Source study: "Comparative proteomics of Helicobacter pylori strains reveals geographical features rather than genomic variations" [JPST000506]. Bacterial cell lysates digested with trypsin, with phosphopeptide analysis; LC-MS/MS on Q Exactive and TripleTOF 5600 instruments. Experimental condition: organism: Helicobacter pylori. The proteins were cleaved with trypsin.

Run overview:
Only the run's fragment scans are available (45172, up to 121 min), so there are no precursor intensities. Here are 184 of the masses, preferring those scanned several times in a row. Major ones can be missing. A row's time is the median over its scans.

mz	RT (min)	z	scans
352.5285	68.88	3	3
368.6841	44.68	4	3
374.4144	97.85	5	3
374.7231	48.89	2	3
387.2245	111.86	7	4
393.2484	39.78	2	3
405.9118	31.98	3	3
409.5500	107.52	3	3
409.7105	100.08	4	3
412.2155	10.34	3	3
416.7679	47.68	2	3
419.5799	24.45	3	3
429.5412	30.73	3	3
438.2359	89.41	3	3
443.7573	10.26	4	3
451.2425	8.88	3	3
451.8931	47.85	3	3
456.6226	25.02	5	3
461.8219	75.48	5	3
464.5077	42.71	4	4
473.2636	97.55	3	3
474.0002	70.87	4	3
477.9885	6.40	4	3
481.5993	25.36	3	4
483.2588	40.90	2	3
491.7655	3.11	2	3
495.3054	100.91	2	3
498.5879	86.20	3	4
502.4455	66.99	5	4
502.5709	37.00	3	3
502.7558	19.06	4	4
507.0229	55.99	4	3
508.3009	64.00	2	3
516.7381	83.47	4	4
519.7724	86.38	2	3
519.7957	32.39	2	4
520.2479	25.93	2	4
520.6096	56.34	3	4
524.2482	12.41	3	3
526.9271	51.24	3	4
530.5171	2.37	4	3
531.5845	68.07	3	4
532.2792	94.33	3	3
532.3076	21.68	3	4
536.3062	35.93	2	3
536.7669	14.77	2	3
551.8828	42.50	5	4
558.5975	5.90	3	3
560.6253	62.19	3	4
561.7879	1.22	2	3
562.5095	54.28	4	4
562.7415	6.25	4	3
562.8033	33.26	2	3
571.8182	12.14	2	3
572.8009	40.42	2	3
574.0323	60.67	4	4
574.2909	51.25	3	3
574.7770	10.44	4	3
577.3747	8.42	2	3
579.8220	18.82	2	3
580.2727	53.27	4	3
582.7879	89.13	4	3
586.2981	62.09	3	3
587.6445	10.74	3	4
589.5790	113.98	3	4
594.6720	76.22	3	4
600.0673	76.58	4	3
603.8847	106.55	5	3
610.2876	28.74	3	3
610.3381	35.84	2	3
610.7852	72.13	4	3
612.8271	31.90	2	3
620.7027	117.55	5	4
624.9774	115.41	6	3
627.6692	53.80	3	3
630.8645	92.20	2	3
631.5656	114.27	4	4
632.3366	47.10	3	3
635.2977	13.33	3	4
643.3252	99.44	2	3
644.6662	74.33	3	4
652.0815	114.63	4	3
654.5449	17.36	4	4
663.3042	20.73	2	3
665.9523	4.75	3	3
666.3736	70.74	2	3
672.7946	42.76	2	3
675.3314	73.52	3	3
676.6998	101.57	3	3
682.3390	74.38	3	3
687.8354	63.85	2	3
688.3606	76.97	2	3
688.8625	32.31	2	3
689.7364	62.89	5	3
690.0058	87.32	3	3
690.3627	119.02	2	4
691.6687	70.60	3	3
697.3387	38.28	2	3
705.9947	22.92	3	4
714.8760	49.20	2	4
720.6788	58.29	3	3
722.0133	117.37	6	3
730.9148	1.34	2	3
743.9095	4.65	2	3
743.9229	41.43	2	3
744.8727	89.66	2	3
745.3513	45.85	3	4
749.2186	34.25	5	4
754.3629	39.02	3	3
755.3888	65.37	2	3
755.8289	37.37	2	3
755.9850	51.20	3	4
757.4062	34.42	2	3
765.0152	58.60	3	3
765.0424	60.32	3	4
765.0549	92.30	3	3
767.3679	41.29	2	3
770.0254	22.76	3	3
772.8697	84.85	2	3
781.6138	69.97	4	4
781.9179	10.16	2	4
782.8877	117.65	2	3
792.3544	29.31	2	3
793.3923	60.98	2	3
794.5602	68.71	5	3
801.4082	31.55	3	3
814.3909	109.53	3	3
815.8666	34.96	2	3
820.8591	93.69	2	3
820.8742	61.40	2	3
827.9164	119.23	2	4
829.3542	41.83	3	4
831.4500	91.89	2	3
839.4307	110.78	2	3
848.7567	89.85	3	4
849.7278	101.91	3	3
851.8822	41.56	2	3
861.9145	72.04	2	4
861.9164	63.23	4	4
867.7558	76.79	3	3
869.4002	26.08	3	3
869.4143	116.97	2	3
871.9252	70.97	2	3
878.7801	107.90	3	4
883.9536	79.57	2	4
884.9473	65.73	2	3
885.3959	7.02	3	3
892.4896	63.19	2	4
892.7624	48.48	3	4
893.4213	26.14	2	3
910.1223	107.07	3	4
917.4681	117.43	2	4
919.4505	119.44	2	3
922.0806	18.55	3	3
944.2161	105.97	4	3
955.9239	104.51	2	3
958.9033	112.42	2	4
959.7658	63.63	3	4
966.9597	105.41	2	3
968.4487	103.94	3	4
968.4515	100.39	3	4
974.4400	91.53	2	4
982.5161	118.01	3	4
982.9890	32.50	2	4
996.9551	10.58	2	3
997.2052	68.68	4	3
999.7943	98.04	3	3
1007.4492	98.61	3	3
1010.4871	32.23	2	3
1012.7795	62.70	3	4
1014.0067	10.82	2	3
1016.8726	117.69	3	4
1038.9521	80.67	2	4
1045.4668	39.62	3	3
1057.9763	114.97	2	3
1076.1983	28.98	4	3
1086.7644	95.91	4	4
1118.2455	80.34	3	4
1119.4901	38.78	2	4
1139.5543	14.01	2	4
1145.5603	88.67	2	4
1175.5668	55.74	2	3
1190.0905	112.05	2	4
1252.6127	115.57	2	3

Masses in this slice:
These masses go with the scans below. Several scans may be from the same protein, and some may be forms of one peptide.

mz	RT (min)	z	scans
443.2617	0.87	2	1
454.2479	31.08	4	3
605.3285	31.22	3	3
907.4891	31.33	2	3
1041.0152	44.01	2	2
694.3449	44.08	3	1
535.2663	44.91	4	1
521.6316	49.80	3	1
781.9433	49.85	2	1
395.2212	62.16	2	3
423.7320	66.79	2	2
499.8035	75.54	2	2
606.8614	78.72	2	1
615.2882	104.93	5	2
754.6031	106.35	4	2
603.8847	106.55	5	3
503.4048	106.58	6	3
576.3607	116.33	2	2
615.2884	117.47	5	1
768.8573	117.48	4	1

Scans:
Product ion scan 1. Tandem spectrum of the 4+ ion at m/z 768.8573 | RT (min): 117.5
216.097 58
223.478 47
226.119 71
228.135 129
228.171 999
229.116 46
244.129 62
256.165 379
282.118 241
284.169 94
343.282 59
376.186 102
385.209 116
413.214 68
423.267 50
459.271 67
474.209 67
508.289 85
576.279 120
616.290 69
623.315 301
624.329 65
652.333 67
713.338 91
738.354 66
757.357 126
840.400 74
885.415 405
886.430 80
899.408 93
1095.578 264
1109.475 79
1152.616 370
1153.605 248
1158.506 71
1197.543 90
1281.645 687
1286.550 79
Ion assignments:
- 284.169: y2 +HK
- 413.214: y3 +E
- 576.279: y4 +Y
- 713.338: y5 +H
- 899.408: y6 +W
- 1286.550: y9 +EEE
- 282.118: b2 +(cam)-HS
- 508.289: b4 +LL
- 623.315: b5 +D
- 885.415: b7 +FD
- 376.186: int. LDF
First choice: (cam)-HSLLDFDKPVSYGAQAEEEWHYEHK, 20% or H(cam)SLLDFDKPVSYGAQAEEEWHYEHK, 20% or something unlisted, 60%
Localization is not certain.
Source protein: 2-oxoacid:ferredoxin oxidoreductase subunit alpha (HGK51_05280, A0ABD7CCW7), if the peptide is right

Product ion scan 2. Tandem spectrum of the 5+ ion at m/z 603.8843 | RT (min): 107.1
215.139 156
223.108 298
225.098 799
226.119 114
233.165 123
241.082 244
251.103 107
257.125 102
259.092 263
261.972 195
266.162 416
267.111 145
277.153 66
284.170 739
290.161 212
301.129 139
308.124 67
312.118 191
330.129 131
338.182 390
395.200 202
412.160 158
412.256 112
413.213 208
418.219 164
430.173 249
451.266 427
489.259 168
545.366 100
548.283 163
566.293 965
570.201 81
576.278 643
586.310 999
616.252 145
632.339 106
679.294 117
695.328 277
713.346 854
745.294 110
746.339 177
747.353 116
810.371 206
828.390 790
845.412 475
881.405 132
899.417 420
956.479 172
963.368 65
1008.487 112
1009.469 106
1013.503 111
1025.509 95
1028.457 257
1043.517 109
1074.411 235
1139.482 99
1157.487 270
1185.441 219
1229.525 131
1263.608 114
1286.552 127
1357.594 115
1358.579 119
Ion assignments:
- 284.170: y2 +HK
- 413.213: y3 +E
- 576.278: y4 +Y
- 899.417: y6 +WH
- 1028.457: y7 +E
- 1286.552: y9 +EE
- 679.294: y10++ +A
- 225.098: b2 +HS
- 338.182: b3 +L
- 451.266: b4 +L
- 566.293: b5 +D
- 828.390: b7 +FD
- 956.479: b8 +K
- 266.162: y2-H2O
- 395.200: y3-H2O
- 695.328: y5-H2O
- 881.405: y6-H2O
- 1139.482: y8-H2O
- 548.283: b5-H2O
- 810.371: b7-H2O
- 223.108: int. SY-CO
- 241.082: int. EE-H2O
- 251.103: int. SY
- 257.125: int. GAQ
- 259.092: int. EE
- 267.111: int. EH
- 301.129: int. HY
- 308.124: int. SYG
- 312.118: int. AEE-H2O
- 330.129: int. AEE
- 412.160: int. HYE-H2O
- 412.256: int. KPVS
- 430.173: int. HYE
- 616.252: int. EWHY
First choice: HSLLDFDKPVSYGAQAEEEWHYEHK, 99%
Source protein: 2-oxoacid:ferredoxin oxidoreductase subunit alpha (HGK51_05280, A0ABD7CCW7)

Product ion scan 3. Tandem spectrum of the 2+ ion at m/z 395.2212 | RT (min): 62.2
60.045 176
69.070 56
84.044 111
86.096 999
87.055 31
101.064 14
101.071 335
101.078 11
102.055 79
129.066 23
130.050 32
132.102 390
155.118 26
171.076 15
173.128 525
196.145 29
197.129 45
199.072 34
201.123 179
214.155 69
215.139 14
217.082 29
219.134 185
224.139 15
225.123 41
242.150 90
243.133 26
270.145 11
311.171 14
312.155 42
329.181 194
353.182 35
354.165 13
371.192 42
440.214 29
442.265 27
Ion assignments:
- 132.102: y1 +I
- 219.134: y2 +S
- 201.123: b2 +SL
- 329.181: b3 +Q
- 442.265: b4 +I
- 311.171: b3-H2O
- 312.155: b3-NH3
- 60.045: a1
- 173.128: a2
- 199.072: int. ES-H2O
- 214.155: int. LQ-CO
- 215.139: int. IE-CO
- 217.082: int. ES
- 225.123: int. IE-H2O
- 242.150: int. LQ
- 243.133: int. IE
- 353.182: int. QIE-H2O
- 371.192: int. QIE
- 84.044: Imm-E-H2O
- 86.096: Imm-L/I
- 101.071: Imm-Q
- 102.055: Imm-E
First choice: SLQIESI, 95%
Source protein: UPF0174 protein HP_1588 (HP_1588, O26107)

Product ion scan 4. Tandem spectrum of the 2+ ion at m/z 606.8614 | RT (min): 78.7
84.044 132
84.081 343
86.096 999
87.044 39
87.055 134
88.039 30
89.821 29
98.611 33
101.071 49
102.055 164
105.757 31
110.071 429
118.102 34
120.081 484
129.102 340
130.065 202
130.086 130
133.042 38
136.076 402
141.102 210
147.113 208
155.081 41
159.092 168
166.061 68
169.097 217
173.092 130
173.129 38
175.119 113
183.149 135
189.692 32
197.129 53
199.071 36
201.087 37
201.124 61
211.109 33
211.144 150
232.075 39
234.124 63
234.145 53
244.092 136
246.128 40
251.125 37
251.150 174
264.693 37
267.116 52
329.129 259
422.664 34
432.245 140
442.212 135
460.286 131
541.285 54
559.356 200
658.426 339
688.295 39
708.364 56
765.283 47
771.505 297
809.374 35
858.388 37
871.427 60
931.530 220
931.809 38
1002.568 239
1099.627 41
Ion assignments:
- 175.119: y1 +R
- 460.286: y4 +ATL
- 559.356: y5 +V
- 658.426: y6 +V
- 771.505: y7 +I
- 931.530: y8 +C(cam)
- 1002.568: y9 +A
- 1099.627: y10 +P
- 211.144: b2 +IP
- 442.212: b4 +AC(cam)
- 183.149: a2
- 329.129: int. PAC(cam)
- 86.096: Imm-L/I
- 133.042: Imm-C(cam)
First choice: IPAC(cam)IVVATLR, 99%
Source protein: UPF0174 protein HP_1588 (HP_1588, O26107) (or a close relative)

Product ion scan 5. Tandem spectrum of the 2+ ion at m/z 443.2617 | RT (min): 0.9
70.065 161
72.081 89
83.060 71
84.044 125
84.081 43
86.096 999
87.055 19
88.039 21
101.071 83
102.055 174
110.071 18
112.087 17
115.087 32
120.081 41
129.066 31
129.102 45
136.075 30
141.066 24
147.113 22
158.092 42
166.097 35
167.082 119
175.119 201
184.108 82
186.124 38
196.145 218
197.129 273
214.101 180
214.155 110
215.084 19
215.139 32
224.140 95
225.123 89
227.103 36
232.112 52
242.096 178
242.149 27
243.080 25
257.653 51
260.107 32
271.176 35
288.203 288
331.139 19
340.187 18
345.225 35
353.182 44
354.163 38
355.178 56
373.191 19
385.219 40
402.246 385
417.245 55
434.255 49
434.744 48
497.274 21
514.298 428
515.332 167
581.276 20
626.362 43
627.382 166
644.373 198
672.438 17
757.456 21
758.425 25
Ion assignments:
- 175.119: y1 +R
- 288.203: y2 +L
- 345.225: y3 +G
- 402.246: y4 +G
- 515.332: y5 +I
- 644.373: y6 +E
- 757.456: y7 +L
- 242.149: b2 +QL
- 158.092: y1-NH3
- 271.176: y2-NH3
- 385.219: y4-NH3
- 626.362: y6-H2O
- 224.140: b2-H2O
- 225.123: b2-NH3
- 353.182: b3-H2O
- 354.163: b3-NH3
- 101.071: a1
- 214.155: a2
- 434.255: prec-H2O++
- 434.744: prec-NH3++
- 84.044: Imm-E-H2O
- 86.096: Imm-L/I
- 102.055: Imm-E
- 112.087: Imm-R-NH3
First choice: QLEIGGLR, 99%
Source protein: Putative nickel-responsive regulator (HP_1338, O25896) (or a close relative)

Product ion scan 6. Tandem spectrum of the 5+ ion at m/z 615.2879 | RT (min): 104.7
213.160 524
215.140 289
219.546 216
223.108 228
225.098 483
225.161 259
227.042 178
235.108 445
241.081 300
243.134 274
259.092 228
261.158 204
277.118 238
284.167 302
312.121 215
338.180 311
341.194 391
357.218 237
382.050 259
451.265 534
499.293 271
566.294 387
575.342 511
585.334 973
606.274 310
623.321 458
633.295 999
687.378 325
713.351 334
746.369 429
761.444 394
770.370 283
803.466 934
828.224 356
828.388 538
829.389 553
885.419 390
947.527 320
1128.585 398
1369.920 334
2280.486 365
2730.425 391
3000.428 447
Ion assignments:
- 341.194: y2 +H(cam)K
- 633.295: y4 +YE
- 770.370: y5 +H
- 225.098: b2 +HS
- 338.180: b3 +L
- 451.265: b4 +L
- 566.294: b5 +D
- 713.351: b6 +F
- 828.388: b7 +D
- 829.389: b7 isotope
First choice: HSLLDFDKPVSYGAQAEEEWHYEH(cam)K, 35% or something unlisted, 65%
Source protein: 2-oxoacid:ferredoxin oxidoreductase subunit alpha (HGK51_05280, A0ABD7CCW7), if the peptide is right

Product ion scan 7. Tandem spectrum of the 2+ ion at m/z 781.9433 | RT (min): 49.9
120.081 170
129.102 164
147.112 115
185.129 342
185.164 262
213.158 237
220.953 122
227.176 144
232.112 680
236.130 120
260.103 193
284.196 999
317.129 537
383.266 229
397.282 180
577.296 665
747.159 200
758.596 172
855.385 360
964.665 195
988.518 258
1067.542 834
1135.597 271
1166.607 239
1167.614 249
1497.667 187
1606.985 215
Ion assignments:
- 577.296: y4
- 855.385: y6 +YD
- 1067.542: y8 +VI
- 1166.607: y9 +V
- 185.129: b2 +IA
- 284.196: b3 +V
- 397.282: b4 +L
- 185.164: int. VL-CO
- 213.158: int. VL
- 383.266: int. AVLV
- 1167.614: y9 isotope
First choice: IAVLVVIYDHHQR, 99%
Source protein: Putative nickel-responsive regulator (HP_1338, O25896) (or a close relative)

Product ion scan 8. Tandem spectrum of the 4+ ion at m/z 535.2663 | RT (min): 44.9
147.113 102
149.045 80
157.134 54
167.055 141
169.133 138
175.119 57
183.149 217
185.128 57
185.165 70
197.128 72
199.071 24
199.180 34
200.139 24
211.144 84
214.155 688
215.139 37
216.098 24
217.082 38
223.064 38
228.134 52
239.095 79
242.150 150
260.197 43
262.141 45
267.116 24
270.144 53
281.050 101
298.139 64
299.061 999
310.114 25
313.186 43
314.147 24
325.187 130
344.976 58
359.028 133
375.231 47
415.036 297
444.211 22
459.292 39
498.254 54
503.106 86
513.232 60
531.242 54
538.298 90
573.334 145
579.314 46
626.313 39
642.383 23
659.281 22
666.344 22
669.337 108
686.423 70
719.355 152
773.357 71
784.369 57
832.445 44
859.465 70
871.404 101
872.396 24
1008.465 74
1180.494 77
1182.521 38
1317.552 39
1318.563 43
Ion assignments:
- 175.119: y1 +R
- 375.231: y3 +LS
- 538.298: y4 +Y
- 669.337: y5 +M
- 784.369: y6 +D
- 871.404: y7 +S
- 1008.465: y8 +H
- 1180.494: y10 +GD
- 1317.552: y11 +H
- 659.281: y11++
- 242.150: b2 +(cam)-AL
- 313.186: b3 +A
- 626.313: b17+++
- 214.155: a2
- 310.114: int. HGD
- 325.187: int. PLN
- 1318.563: y11 isotope
First choice: (cam)-ALAAPLNIHGDHSDMYLSR, 70% or something unlisted, 30%
Source protein: 2-oxoacid:ferredoxin oxidoreductase subunit alpha (HGK51_05280, A0ABD7CCW7), if the peptide is right

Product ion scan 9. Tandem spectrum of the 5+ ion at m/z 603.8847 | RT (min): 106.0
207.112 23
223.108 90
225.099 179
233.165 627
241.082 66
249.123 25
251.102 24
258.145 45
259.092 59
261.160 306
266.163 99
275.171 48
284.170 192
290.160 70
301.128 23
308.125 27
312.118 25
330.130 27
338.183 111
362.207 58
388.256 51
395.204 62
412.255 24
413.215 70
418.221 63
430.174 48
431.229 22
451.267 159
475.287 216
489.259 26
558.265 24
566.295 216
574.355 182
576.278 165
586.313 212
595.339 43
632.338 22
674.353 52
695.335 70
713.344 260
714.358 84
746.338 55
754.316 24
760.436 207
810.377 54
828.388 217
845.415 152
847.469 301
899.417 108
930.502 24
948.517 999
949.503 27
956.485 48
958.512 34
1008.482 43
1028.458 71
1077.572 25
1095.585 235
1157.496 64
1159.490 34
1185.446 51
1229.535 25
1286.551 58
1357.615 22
The same precursor as scan 2. Recurring here: that scan's b7, b8, y2, y3, y4, y6, y7 and y9.
Ion assignments:
- 284.170: y2 +HK
- 413.215: y3 +E
- 207.112: y3++
- 576.278: y4 +Y
- 713.344: y5 +H
- 899.417: y6 +W
- 1028.458: y7 +E
- 1157.496: y8 +E
- 1286.551: y9 +E
- 225.099: b2 +HS
- 338.183: b3 +L
- 451.267: b4 +L
- 566.295: b5 +D
- 828.388: b7 +FD
- 956.485: b8 +K
- 266.163: y2-H2O
- 395.204: y3-H2O
- 558.265: y4-H2O
- 810.377: b7-H2O
- 1357.615: b23-H2O++
- 308.125: int. SYG
- 312.118: int. AEE-H2O
- 330.130: int. AEE
- 412.255: int. KPVS
- 430.174: int. HYE
First choice: HSLLDFDKPVSYGAQAEEEWHYEHK, 99%
Source protein: 2-oxoacid:ferredoxin oxidoreductase subunit alpha (HGK51_05280, A0ABD7CCW7)
Probable second peptide in the scan: IFTSWVSLQK, charge 2, m/z 604.84; its peaks: b2 261.160, y2 275.171, b3 362.207, y3 388.256, y4 475.287, y5 574.355, y6 760.436, y7 847.469, y8 948.517, y9 1095.585

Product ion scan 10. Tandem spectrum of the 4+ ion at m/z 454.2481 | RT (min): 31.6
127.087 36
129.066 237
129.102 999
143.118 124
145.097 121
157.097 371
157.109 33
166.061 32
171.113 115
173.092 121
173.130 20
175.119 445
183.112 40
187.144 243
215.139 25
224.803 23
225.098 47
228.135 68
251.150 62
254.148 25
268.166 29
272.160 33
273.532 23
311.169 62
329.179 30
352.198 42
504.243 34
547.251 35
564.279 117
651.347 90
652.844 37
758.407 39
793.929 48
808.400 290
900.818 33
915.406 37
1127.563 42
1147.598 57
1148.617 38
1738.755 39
Ion assignments:
- 175.119: y1 +R
- 564.279: y4 +PYE
- 808.400: y6 +PF
- 651.347: y10++
- 758.407: y12++ +TI
- 793.929: y13++ +A
- 129.066: b2 +AG
- 228.135: b3 +V
- 157.109: y1-H2O
- 547.251: y4-NH3
- 1147.598: y9-NH3
- 254.148: int. VAT-H2O
- 272.160: int. VAT
- 352.198: int. TIH
First choice: AGVATIHSLRPFPYER, 90%
Source protein: 2-oxoacid:ferredoxin oxidoreductase subunit alpha (HGK51_05280, A0ABD7CCW7)

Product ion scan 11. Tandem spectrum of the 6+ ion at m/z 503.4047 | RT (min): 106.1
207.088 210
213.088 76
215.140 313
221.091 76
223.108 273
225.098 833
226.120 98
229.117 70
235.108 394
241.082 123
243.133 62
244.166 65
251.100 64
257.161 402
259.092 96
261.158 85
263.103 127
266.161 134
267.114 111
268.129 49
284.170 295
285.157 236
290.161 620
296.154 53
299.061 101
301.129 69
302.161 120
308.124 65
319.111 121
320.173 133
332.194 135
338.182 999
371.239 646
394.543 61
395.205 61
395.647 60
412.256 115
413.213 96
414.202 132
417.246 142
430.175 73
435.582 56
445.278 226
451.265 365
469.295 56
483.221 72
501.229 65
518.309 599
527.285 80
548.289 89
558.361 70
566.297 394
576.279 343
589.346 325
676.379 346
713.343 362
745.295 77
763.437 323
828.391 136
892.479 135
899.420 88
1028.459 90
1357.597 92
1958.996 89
Same neutral mass as scan 2, in a different charge state. Shared peaks include that scan's b4, b5, b7, y2, y3, y4, y6 and y7.
Ion assignments:
- 284.170: y2 +HK
- 413.213: y3 +E
- 576.279: y4 +Y
- 713.343: y5 +H
- 899.420: y6 +W
- 1028.459: y7 +E
- 1357.597: y10 +AEE
- 225.098: b2 +HS
- 338.182: b3 +L
- 451.265: b4 +L
- 566.297: b5 +D
- 828.391: b7 +FD
- 266.161: y2-H2O
- 395.205: y3-H2O
- 207.088: b2-H2O
- 320.173: b3-H2O
- 548.289: b5-H2O
- 308.124: int. SYG
- 412.256: int. KPVS
- 430.175: int. HYE
First choice: HSLLDFDKPVSYGAQAEEEWHYEHK, 99%
Source protein: 2-oxoacid:ferredoxin oxidoreductase subunit alpha (HGK51_05280, A0ABD7CCW7)

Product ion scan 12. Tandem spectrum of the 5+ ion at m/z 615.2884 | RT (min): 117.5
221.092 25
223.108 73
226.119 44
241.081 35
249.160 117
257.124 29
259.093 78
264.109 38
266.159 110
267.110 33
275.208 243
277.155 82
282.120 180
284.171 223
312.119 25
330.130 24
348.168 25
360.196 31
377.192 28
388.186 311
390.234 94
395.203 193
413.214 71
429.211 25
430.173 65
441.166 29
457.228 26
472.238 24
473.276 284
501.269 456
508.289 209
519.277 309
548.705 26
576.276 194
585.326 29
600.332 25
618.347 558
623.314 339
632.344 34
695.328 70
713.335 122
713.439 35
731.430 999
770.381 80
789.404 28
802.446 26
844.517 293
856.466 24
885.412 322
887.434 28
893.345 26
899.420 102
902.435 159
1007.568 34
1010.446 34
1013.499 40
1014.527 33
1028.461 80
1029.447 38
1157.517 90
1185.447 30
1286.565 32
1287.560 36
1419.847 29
Against scan 9, the neutral mass is about 57.02 Da heavier. Recurring here: that scan's y2, y3, y4, y5, y6 and y7. Shifted by that mass: scan 9's b2 to 282.120, b3 to 395.203, b4 to 508.289, b5 to 623.314, b7 to 885.412.
Ion assignments:
- 284.171: y2 +HK
- 413.214: y3 +E
- 576.276: y4 +Y
- 713.335: y5 +H
- 899.420: y6 +W
- 1028.461: y7 +E
- 282.120: b2 +(cam)-HS
- 395.203: b3 +L
- 508.289: b4 +L
- 623.314: b5 +D
- 770.381: b6 +F
- 885.412: b7 +D
- 1013.499: b8 +K
- 266.159: y2-H2O
- 695.328: y5-H2O
- 348.168: y5-H2O++
- 1010.446: y7-H2O
- 264.109: b2-H2O
- 377.192: b3-H2O
- 257.124: int. GAQ
- 312.119: int. AEE-H2O
- 330.130: int. AEE
- 430.173: int. HYE
First choice: (cam)-HSLLDFDKPVSYGAQAEEEWHYEHK, 55% or H(cam)SLLDFDKPVSYGAQAEEEWHYEHK, 15% or something unlisted, 30%
Localization is not certain.
Source protein: 2-oxoacid:ferredoxin oxidoreductase subunit alpha (HGK51_05280, A0ABD7CCW7), if the peptide is right

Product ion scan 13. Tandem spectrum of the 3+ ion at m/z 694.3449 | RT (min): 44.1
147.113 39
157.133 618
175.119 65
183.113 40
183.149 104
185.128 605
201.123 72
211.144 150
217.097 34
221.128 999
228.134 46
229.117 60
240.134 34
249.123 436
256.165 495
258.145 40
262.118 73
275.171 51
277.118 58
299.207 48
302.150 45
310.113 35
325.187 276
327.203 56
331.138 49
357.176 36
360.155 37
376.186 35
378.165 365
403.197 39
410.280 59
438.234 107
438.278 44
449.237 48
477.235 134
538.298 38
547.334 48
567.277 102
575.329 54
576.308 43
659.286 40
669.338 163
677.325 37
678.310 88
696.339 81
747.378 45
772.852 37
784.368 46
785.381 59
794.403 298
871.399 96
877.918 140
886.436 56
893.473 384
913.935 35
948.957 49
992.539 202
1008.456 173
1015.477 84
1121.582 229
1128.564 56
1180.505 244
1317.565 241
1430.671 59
Ion assignments:
- 175.119: y1 +R
- 538.298: y4 +YLS
- 669.338: y5 +M
- 784.368: y6 +D
- 871.399: y7 +S
- 1008.456: y8 +H
- 1180.505: y10 +GD
- 1317.565: y11 +H
- 659.286: y11++
- 772.852: y13++ +NI
- 877.918: y15++ +PL
- 948.957: y17++ +AA
- 185.128: b2 +AL
- 256.165: b3 +A
- 327.203: b4 +A
- 157.133: a2
- 299.207: a4
- 240.134: int. AAP
- 310.113: int. HGD
- 325.187: int. PLN
- 575.329: int. PLNIH
First choice: ALAAPLNIHGDHSDMYLSR, 99%
Source protein: 2-oxoacid:ferredoxin oxidoreductase subunit alpha (HGK51_05280, A0ABD7CCW7)

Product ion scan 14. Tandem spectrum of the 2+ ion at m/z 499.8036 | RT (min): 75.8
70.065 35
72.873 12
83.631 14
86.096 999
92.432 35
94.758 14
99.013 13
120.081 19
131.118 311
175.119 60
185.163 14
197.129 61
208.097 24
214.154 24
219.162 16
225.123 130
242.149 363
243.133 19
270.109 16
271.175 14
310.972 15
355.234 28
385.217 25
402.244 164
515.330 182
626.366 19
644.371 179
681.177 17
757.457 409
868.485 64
Relative to scan 5, the neutral mass is about 113.08 Da heavier. The peaks in common include that scan's y1, y4, y5, y6 and y7. Shifted by that mass: that scan's b2 to 355.234 (b3 here).
Ion assignments:
- 175.119: y1 +R
- 402.244: y4 +GGL
- 515.330: y5 +I
- 644.371: y6 +E
- 757.457: y7 +L
- 242.149: b2 +LQ
- 355.234: b3 +L
- 271.175: y2-NH3
- 385.217: y4-NH3
- 626.366: y6-H2O
- 868.485: y8-NH3
- 225.123: b2-NH3
- 214.154: a2
- 243.133: int. LE
- 86.096: Imm-L/I
First choice: LQLEIGGLR, 99%
Source protein: Putative nickel-responsive regulator (HP_1338, O25896) (or a close relative)

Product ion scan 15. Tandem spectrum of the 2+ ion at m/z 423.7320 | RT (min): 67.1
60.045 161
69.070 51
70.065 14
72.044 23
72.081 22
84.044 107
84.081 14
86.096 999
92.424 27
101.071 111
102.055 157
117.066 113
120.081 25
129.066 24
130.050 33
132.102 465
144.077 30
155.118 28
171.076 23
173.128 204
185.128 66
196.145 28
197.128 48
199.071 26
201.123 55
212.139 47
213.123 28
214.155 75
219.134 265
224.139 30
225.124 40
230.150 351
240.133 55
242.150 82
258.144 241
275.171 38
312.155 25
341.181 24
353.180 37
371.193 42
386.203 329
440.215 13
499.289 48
Compared with scan 3, this peptide measures about 57.02 Da heavier. Recurring here: that scan's y1 and y2. Shifted by that mass: that scan's b2 to 258.144, b3 to 386.203, b4 to 499.289.
Ion assignments:
- 132.102: y1 +I
- 219.134: y2 +S
- 258.144: b2 +(cam)-SL
- 386.203: b3 +Q
- 499.289: b4 +I
- 201.123: y2-H2O
- 240.133: b2-H2O
- 117.066: a1
- 230.150: a2
- 214.155: int. LQ-CO
- 242.150: int. LQ
- 353.180: int. QIE-H2O
- 371.193: int. QIE
- 60.045: Imm-S
- 84.044: Imm-E-H2O
- 86.096: Imm-L/I
- 101.071: Imm-Q
- 102.055: Imm-E
First choice: (cam)-SLQIESI, 60% or something unlisted, 40%
Source protein: UPF0174 protein HP_1588 (HP_1588, O26107), if the peptide is right

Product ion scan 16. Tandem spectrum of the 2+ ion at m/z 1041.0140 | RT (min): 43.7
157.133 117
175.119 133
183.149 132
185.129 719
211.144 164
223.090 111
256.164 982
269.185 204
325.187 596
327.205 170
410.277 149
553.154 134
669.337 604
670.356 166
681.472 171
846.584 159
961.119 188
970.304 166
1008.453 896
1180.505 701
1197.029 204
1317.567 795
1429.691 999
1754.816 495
Same neutral mass as scan 13, at another charge and at about the same time. Recurring here: that scan's b2, b3, b4, y1, y5, y8, y10 and y11.
Ion assignments:
- 175.119: y1 +R
- 669.337: y5
- 1008.453: y8 +HSD
- 1180.505: y10 +GD
- 1317.567: y11 +H
- 1754.816: y15
- 185.129: b2 +AL
- 256.164: b3 +A
- 327.205: b4 +A
- 157.133: a2
- 183.149: int. PL-CO
- 211.144: int. PL
- 325.187: int. PLN
First choice: ALAAPLNIHGDHSDMYLSR, 90%
Source protein: 2-oxoacid:ferredoxin oxidoreductase subunit alpha (HGK51_05280, A0ABD7CCW7)

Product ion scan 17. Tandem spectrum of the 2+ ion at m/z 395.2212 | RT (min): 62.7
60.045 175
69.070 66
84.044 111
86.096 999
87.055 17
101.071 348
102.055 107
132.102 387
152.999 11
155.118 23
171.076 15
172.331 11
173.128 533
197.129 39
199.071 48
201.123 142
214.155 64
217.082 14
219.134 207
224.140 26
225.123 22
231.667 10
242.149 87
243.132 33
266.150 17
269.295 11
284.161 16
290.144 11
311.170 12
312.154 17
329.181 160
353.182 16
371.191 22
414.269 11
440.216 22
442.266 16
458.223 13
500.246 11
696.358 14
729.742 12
The same precursor as scan 3. Shared peaks include scan 3's b2, b3, b4, y1 and y2.
Ion assignments:
- 132.102: y1 +I
- 219.134: y2 +S
- 201.123: b2 +SL
- 329.181: b3 +Q
- 442.266: b4 +I
- 311.170: b3-H2O
- 312.154: b3-NH3
- 60.045: a1
- 173.128: a2
- 414.269: a4
- 199.071: int. ES-H2O
- 214.155: int. LQ-CO
- 217.082: int. ES
- 225.123: int. IE-H2O
- 242.149: int. LQ
- 243.132: int. IE
- 353.182: int. QIE-H2O
- 371.191: int. QIE
- 458.223: int. QIES
- 84.044: Imm-E-H2O
- 86.096: Imm-L/I
- 101.071: Imm-Q
- 102.055: Imm-E
First choice: SLQIESI, 95%
Source protein: UPF0174 protein HP_1588 (HP_1588, O26107)

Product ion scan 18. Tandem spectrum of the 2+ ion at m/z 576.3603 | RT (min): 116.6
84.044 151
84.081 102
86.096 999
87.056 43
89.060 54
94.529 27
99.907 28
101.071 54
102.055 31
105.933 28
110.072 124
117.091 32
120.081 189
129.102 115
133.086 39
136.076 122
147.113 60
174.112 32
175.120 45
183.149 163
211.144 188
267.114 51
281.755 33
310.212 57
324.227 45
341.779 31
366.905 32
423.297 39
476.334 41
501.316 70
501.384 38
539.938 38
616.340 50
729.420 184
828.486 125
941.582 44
Ion assignments:
- 175.120: y1 +R
- 501.316: y4 +LVN
- 616.340: y5 +N(deam)
- 729.420: y6 +L
- 828.486: y7 +V
- 941.582: y8 +I
- 211.144: b2 +LP
- 324.227: b3 +I
- 423.297: b4 +V
- 183.149: a2
- 310.212: int. PIV
- 86.096: Imm-L/I
- 87.056: Imm-N
First choice: LPIVLN(deam)LVNR, 95%
Source protein: 2-oxoacid:ferredoxin oxidoreductase subunit alpha (HGK51_05280, A0ABD7CCW7)

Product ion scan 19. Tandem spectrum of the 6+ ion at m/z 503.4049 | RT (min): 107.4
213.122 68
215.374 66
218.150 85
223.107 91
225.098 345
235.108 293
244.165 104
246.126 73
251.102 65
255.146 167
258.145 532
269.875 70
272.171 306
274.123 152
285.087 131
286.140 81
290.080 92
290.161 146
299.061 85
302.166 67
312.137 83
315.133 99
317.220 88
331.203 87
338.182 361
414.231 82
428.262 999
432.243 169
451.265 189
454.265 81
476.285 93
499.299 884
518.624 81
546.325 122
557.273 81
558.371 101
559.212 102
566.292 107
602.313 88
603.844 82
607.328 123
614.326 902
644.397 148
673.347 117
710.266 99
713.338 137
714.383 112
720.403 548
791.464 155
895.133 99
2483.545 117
The same neutral mass as scan 2, at another charge and at about the same time. The peaks in common include scan 2's b2, b3, b4 and b5.
Ion assignments:
- 713.338: y5
- 225.098: b2 +HS
- 338.182: b3 +L
- 451.265: b4 +L
- 566.292: b5 +D
First choice: HSLLDFDKPVSYGAQAEEEWHYEHK, 60% or something unlisted, 40%
Source protein: 2-oxoacid:ferredoxin oxidoreductase subunit alpha (HGK51_05280, A0ABD7CCW7), if the peptide is right
Probable second peptide in the scan: KIPDM(ox)IFVIDVAK, charge 3, m/z 502.29; its peaks: y2 218.150, y3 317.220, y4 432.243, b4 454.265, y6 644.397, b6 714.383, y7 791.464

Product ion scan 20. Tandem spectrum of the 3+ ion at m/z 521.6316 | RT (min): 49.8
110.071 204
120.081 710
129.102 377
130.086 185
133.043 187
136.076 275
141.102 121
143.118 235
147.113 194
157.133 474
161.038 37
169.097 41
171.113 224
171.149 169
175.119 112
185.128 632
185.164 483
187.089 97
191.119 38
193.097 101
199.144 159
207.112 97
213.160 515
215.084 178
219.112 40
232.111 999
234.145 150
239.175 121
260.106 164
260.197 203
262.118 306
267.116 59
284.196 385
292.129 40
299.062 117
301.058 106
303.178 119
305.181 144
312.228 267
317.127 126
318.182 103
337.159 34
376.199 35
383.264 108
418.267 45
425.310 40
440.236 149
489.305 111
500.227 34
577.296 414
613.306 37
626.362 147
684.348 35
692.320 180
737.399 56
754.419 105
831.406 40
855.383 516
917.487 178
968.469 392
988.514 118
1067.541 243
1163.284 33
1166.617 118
The same neutral mass as scan 7, at another charge and at about the same time. Recurring here: scan 7's b2, b3, y4, y6 and y8.
Ion assignments:
- 175.119: y1 +R
- 303.178: y2 +Q
- 440.236: y3 +H
- 577.296: y4 +H
- 692.320: y5 +D
- 855.383: y6 +Y
- 968.469: y7 +I
- 1067.541: y8 +V
- 185.128: b2 +IA
- 284.196: b3 +V
- 157.133: a2
- 312.228: int. VLV
- 383.264: int. AVLV
- 425.310: int. LVVI
- 110.071: Imm-H
- 136.076: Imm-Y
First choice: IAVLVVIYDHHQR, 99%
Source protein: Putative nickel-responsive regulator (HP_1338, O25896) (or a close relative)
Probable second peptide in the scan: C(cam)VGLFAYQHAIASK, charge 3, m/z 522.27; its peaks: y1 147.113, y2 234.145, b2 260.106, y3 305.181, b3 317.127, y4 418.267, y5 489.305, y6 626.362, y7 754.419, y8 917.487, y9 988.514

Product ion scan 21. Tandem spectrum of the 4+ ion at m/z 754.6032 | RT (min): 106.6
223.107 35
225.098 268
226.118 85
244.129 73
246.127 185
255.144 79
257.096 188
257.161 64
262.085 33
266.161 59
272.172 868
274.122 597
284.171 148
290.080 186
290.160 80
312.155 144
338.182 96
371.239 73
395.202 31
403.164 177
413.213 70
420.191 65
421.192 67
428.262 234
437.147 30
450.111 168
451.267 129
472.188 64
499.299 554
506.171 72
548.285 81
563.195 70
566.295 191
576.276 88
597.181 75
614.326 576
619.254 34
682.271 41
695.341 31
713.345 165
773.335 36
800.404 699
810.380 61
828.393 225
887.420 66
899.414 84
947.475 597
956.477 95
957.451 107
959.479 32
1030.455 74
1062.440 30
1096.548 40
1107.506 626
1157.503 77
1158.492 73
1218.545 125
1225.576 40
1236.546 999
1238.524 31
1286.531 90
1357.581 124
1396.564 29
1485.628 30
The same neutral mass as scan 11, in a different charge state. Recurring here: that scan's b5, b7, y2, y3, y4, y5, y6 and y10.
Ion assignments:
- 284.171: y2 +HK
- 413.213: y3 +E
- 576.276: y4 +Y
- 713.345: y5 +H
- 899.414: y6 +W
- 1157.503: y8 +EE
- 1286.531: y9 +E
- 1357.581: y10 +A
- 1485.628: y11 +Q
- 1030.455: y17++
- 1225.576: y20++ +FDK
- 225.098: b2 +HS
- 338.182: b3 +L
- 451.267: b4 +L
- 566.295: b5 +D
- 828.393: b7 +FD
- 956.477: b8 +K
- 266.161: y2-H2O
- 395.202: y3-H2O
- 548.285: b5-H2O
- 695.341: b6-H2O
- 810.380: b7-H2O
First choice: HSLLDFDKPVSYGAQAEEEWHYEHK, 99%
Source protein: 2-oxoacid:ferredoxin oxidoreductase subunit alpha (HGK51_05280, A0ABD7CCW7)
Probable second peptide in the scan: LC(cam)EC(cam)FWDAGVPR, charge 2, m/z 755.33; its peaks: y2 272.172, b2 274.122, y3 371.239, b3 403.164, y4 428.262, y5 499.299, b4 563.195, y6 614.326, y7 800.404, y8 947.475, y9 1107.506, y10 1236.546

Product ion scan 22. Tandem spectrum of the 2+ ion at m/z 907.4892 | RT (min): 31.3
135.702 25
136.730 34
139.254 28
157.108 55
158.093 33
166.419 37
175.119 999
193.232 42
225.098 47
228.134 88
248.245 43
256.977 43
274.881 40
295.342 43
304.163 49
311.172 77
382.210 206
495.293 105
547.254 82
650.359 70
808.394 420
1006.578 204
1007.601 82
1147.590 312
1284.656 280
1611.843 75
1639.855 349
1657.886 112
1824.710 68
The same neutral mass as scan 10, in a different charge state and at about the same time. The peaks in common include scan 10's b3, y1 and y6.
Ion assignments:
- 175.119: y1 +R
- 304.163: y2 +E
- 808.394: y6
- 228.134: b3 +AGV
- 650.359: b7
- 1006.578: b10 +SLR
- 1639.855: b15
- 157.108: y1-H2O
- 158.093: y1-NH3
- 547.254: y4-NH3
- 1147.590: y9-NH3
- 1284.656: y10-NH3
- 382.210: b5-H2O
- 495.293: b6-H2O
- 225.098: int. HS
First choice: AGVATIHSLRPFPYER, 90%
Source protein: 2-oxoacid:ferredoxin oxidoreductase subunit alpha (HGK51_05280, A0ABD7CCW7)

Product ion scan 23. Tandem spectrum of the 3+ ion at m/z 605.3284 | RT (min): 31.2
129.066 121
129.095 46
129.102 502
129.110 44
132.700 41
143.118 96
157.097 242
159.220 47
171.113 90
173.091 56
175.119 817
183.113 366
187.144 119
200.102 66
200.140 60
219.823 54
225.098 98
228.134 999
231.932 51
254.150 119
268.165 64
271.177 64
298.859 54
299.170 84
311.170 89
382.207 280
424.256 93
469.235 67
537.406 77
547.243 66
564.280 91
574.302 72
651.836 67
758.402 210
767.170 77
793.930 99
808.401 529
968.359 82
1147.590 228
Same neutral mass as scan 10, at another charge and at about the same time. The peaks in common include that scan's b2, b3, y1, y4, y6, y12++ and y13++.
Ion assignments:
- 175.119: y1 +R
- 564.280: y4 +PYE
- 808.401: y6 +PF
- 758.402: y12++
- 793.930: y13++ +A
- 129.066: b2 +AG
- 228.134: b3 +V
- 299.170: b4 +A
- 1147.590: y9-NH3
- 574.302: y9-NH3++
- 382.207: b5-H2O
- 200.140: a3
- 271.177: a4
- 129.102: int. GV-CO
- 143.118: int. VA-CO
- 157.097: int. GV
- 171.113: int. VA
- 173.091: int. AT
- 225.098: int. HS
First choice: AGVATIHSLRPFPYER, 90%
Source protein: 2-oxoacid:ferredoxin oxidoreductase subunit alpha (HGK51_05280, A0ABD7CCW7)

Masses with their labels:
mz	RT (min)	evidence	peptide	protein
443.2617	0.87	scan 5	QLEIGGLR	HP_1338 (or a close relative)
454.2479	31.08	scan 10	AGVATIHSLRPFPYER	2-oxoacid:ferredoxin oxidoreductase subunit alpha (A0ABD7CCW7)
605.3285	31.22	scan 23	AGVATIHSLRPFPYER	2-oxoacid:ferredoxin oxidoreductase subunit alpha (A0ABD7CCW7)
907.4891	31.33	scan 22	AGVATIHSLRPFPYER	2-oxoacid:ferredoxin oxidoreductase subunit alpha (A0ABD7CCW7)
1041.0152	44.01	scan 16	ALAAPLNIHGDHSDMYLSR	2-oxoacid:ferredoxin oxidoreductase subunit alpha (A0ABD7CCW7)
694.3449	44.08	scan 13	ALAAPLNIHGDHSDMYLSR	2-oxoacid:ferredoxin oxidoreductase subunit alpha (A0ABD7CCW7)
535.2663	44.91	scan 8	(cam)-ALAAPLNIHGDHSDMYLSR (uncertain)	2-oxoacid:ferredoxin oxidoreductase subunit alpha (A0ABD7CCW7), if the peptide is right
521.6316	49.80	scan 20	IAVLVVIYDHHQR	HP_1338 (or a close relative)
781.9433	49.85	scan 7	IAVLVVIYDHHQR	HP_1338 (or a close relative)
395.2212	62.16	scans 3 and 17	SLQIESI	HP_1588
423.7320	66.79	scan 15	(cam)-SLQIESI (uncertain)	HP_1588, if the peptide is right
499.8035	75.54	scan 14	LQLEIGGLR	HP_1338 (or a close relative)
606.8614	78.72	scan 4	IPAC(cam)IVVATLR	HP_1588 (or a close relative)
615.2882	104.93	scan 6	HSLLDFDKPVSYGAQAEEEWHYEH(cam)K (only a guess)	2-oxoacid:ferredoxin oxidoreductase subunit alpha (A0ABD7CCW7), if the peptide is right
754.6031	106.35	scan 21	HSLLDFDKPVSYGAQAEEEWHYEHK	2-oxoacid:ferredoxin oxidoreductase subunit alpha (A0ABD7CCW7)
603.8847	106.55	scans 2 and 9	HSLLDFDKPVSYGAQAEEEWHYEHK	2-oxoacid:ferredoxin oxidoreductase subunit alpha (A0ABD7CCW7)
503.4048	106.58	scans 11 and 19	HSLLDFDKPVSYGAQAEEEWHYEHK	2-oxoacid:ferredoxin oxidoreductase subunit alpha (A0ABD7CCW7)
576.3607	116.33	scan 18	LPIVLN(deam)LVNR	2-oxoacid:ferredoxin oxidoreductase subunit alpha (A0ABD7CCW7)
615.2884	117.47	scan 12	(cam)-HSLLDFDKPVSYGAQAEEEWHYEHK (uncertain)	2-oxoacid:ferredoxin oxidoreductase subunit alpha (A0ABD7CCW7), if the peptide is right
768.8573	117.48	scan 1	(cam)-HSLLDFDKPVSYGAQAEEEWHYEHK (only a guess)	2-oxoacid:ferredoxin oxidoreductase subunit alpha (A0ABD7CCW7), if the peptide is right

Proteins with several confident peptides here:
- Scans 2, 9, 10, 11, 13, 16, 18, 21, 22 and 23: 4 peptides of 2-oxoacid:ferredoxin oxidoreductase subunit alpha (HGK51_05280, A0ABD7CCW7). These scans cover residues 106-134, 204-228 and 296-311 of its 407 residues. Scans 1, 6, 8, 12 and 19 may belong here too.
- Scans 3, 4 and 17: 2 peptides of UPF0174 protein HP_1588 (HP_1588, O26107). These scans cover residues 225-235 and 247-253 of its 253 residues. 1 of the peptides could also come from a close relative. Scan 15 may belong here too.
- Scans 5, 7, 14 and 20: 3 peptides of Putative nickel-responsive regulator (HP_1338, O25896). These scans cover residues 65-77 and 123-131 of its 148 residues. Each could also come from a close relative.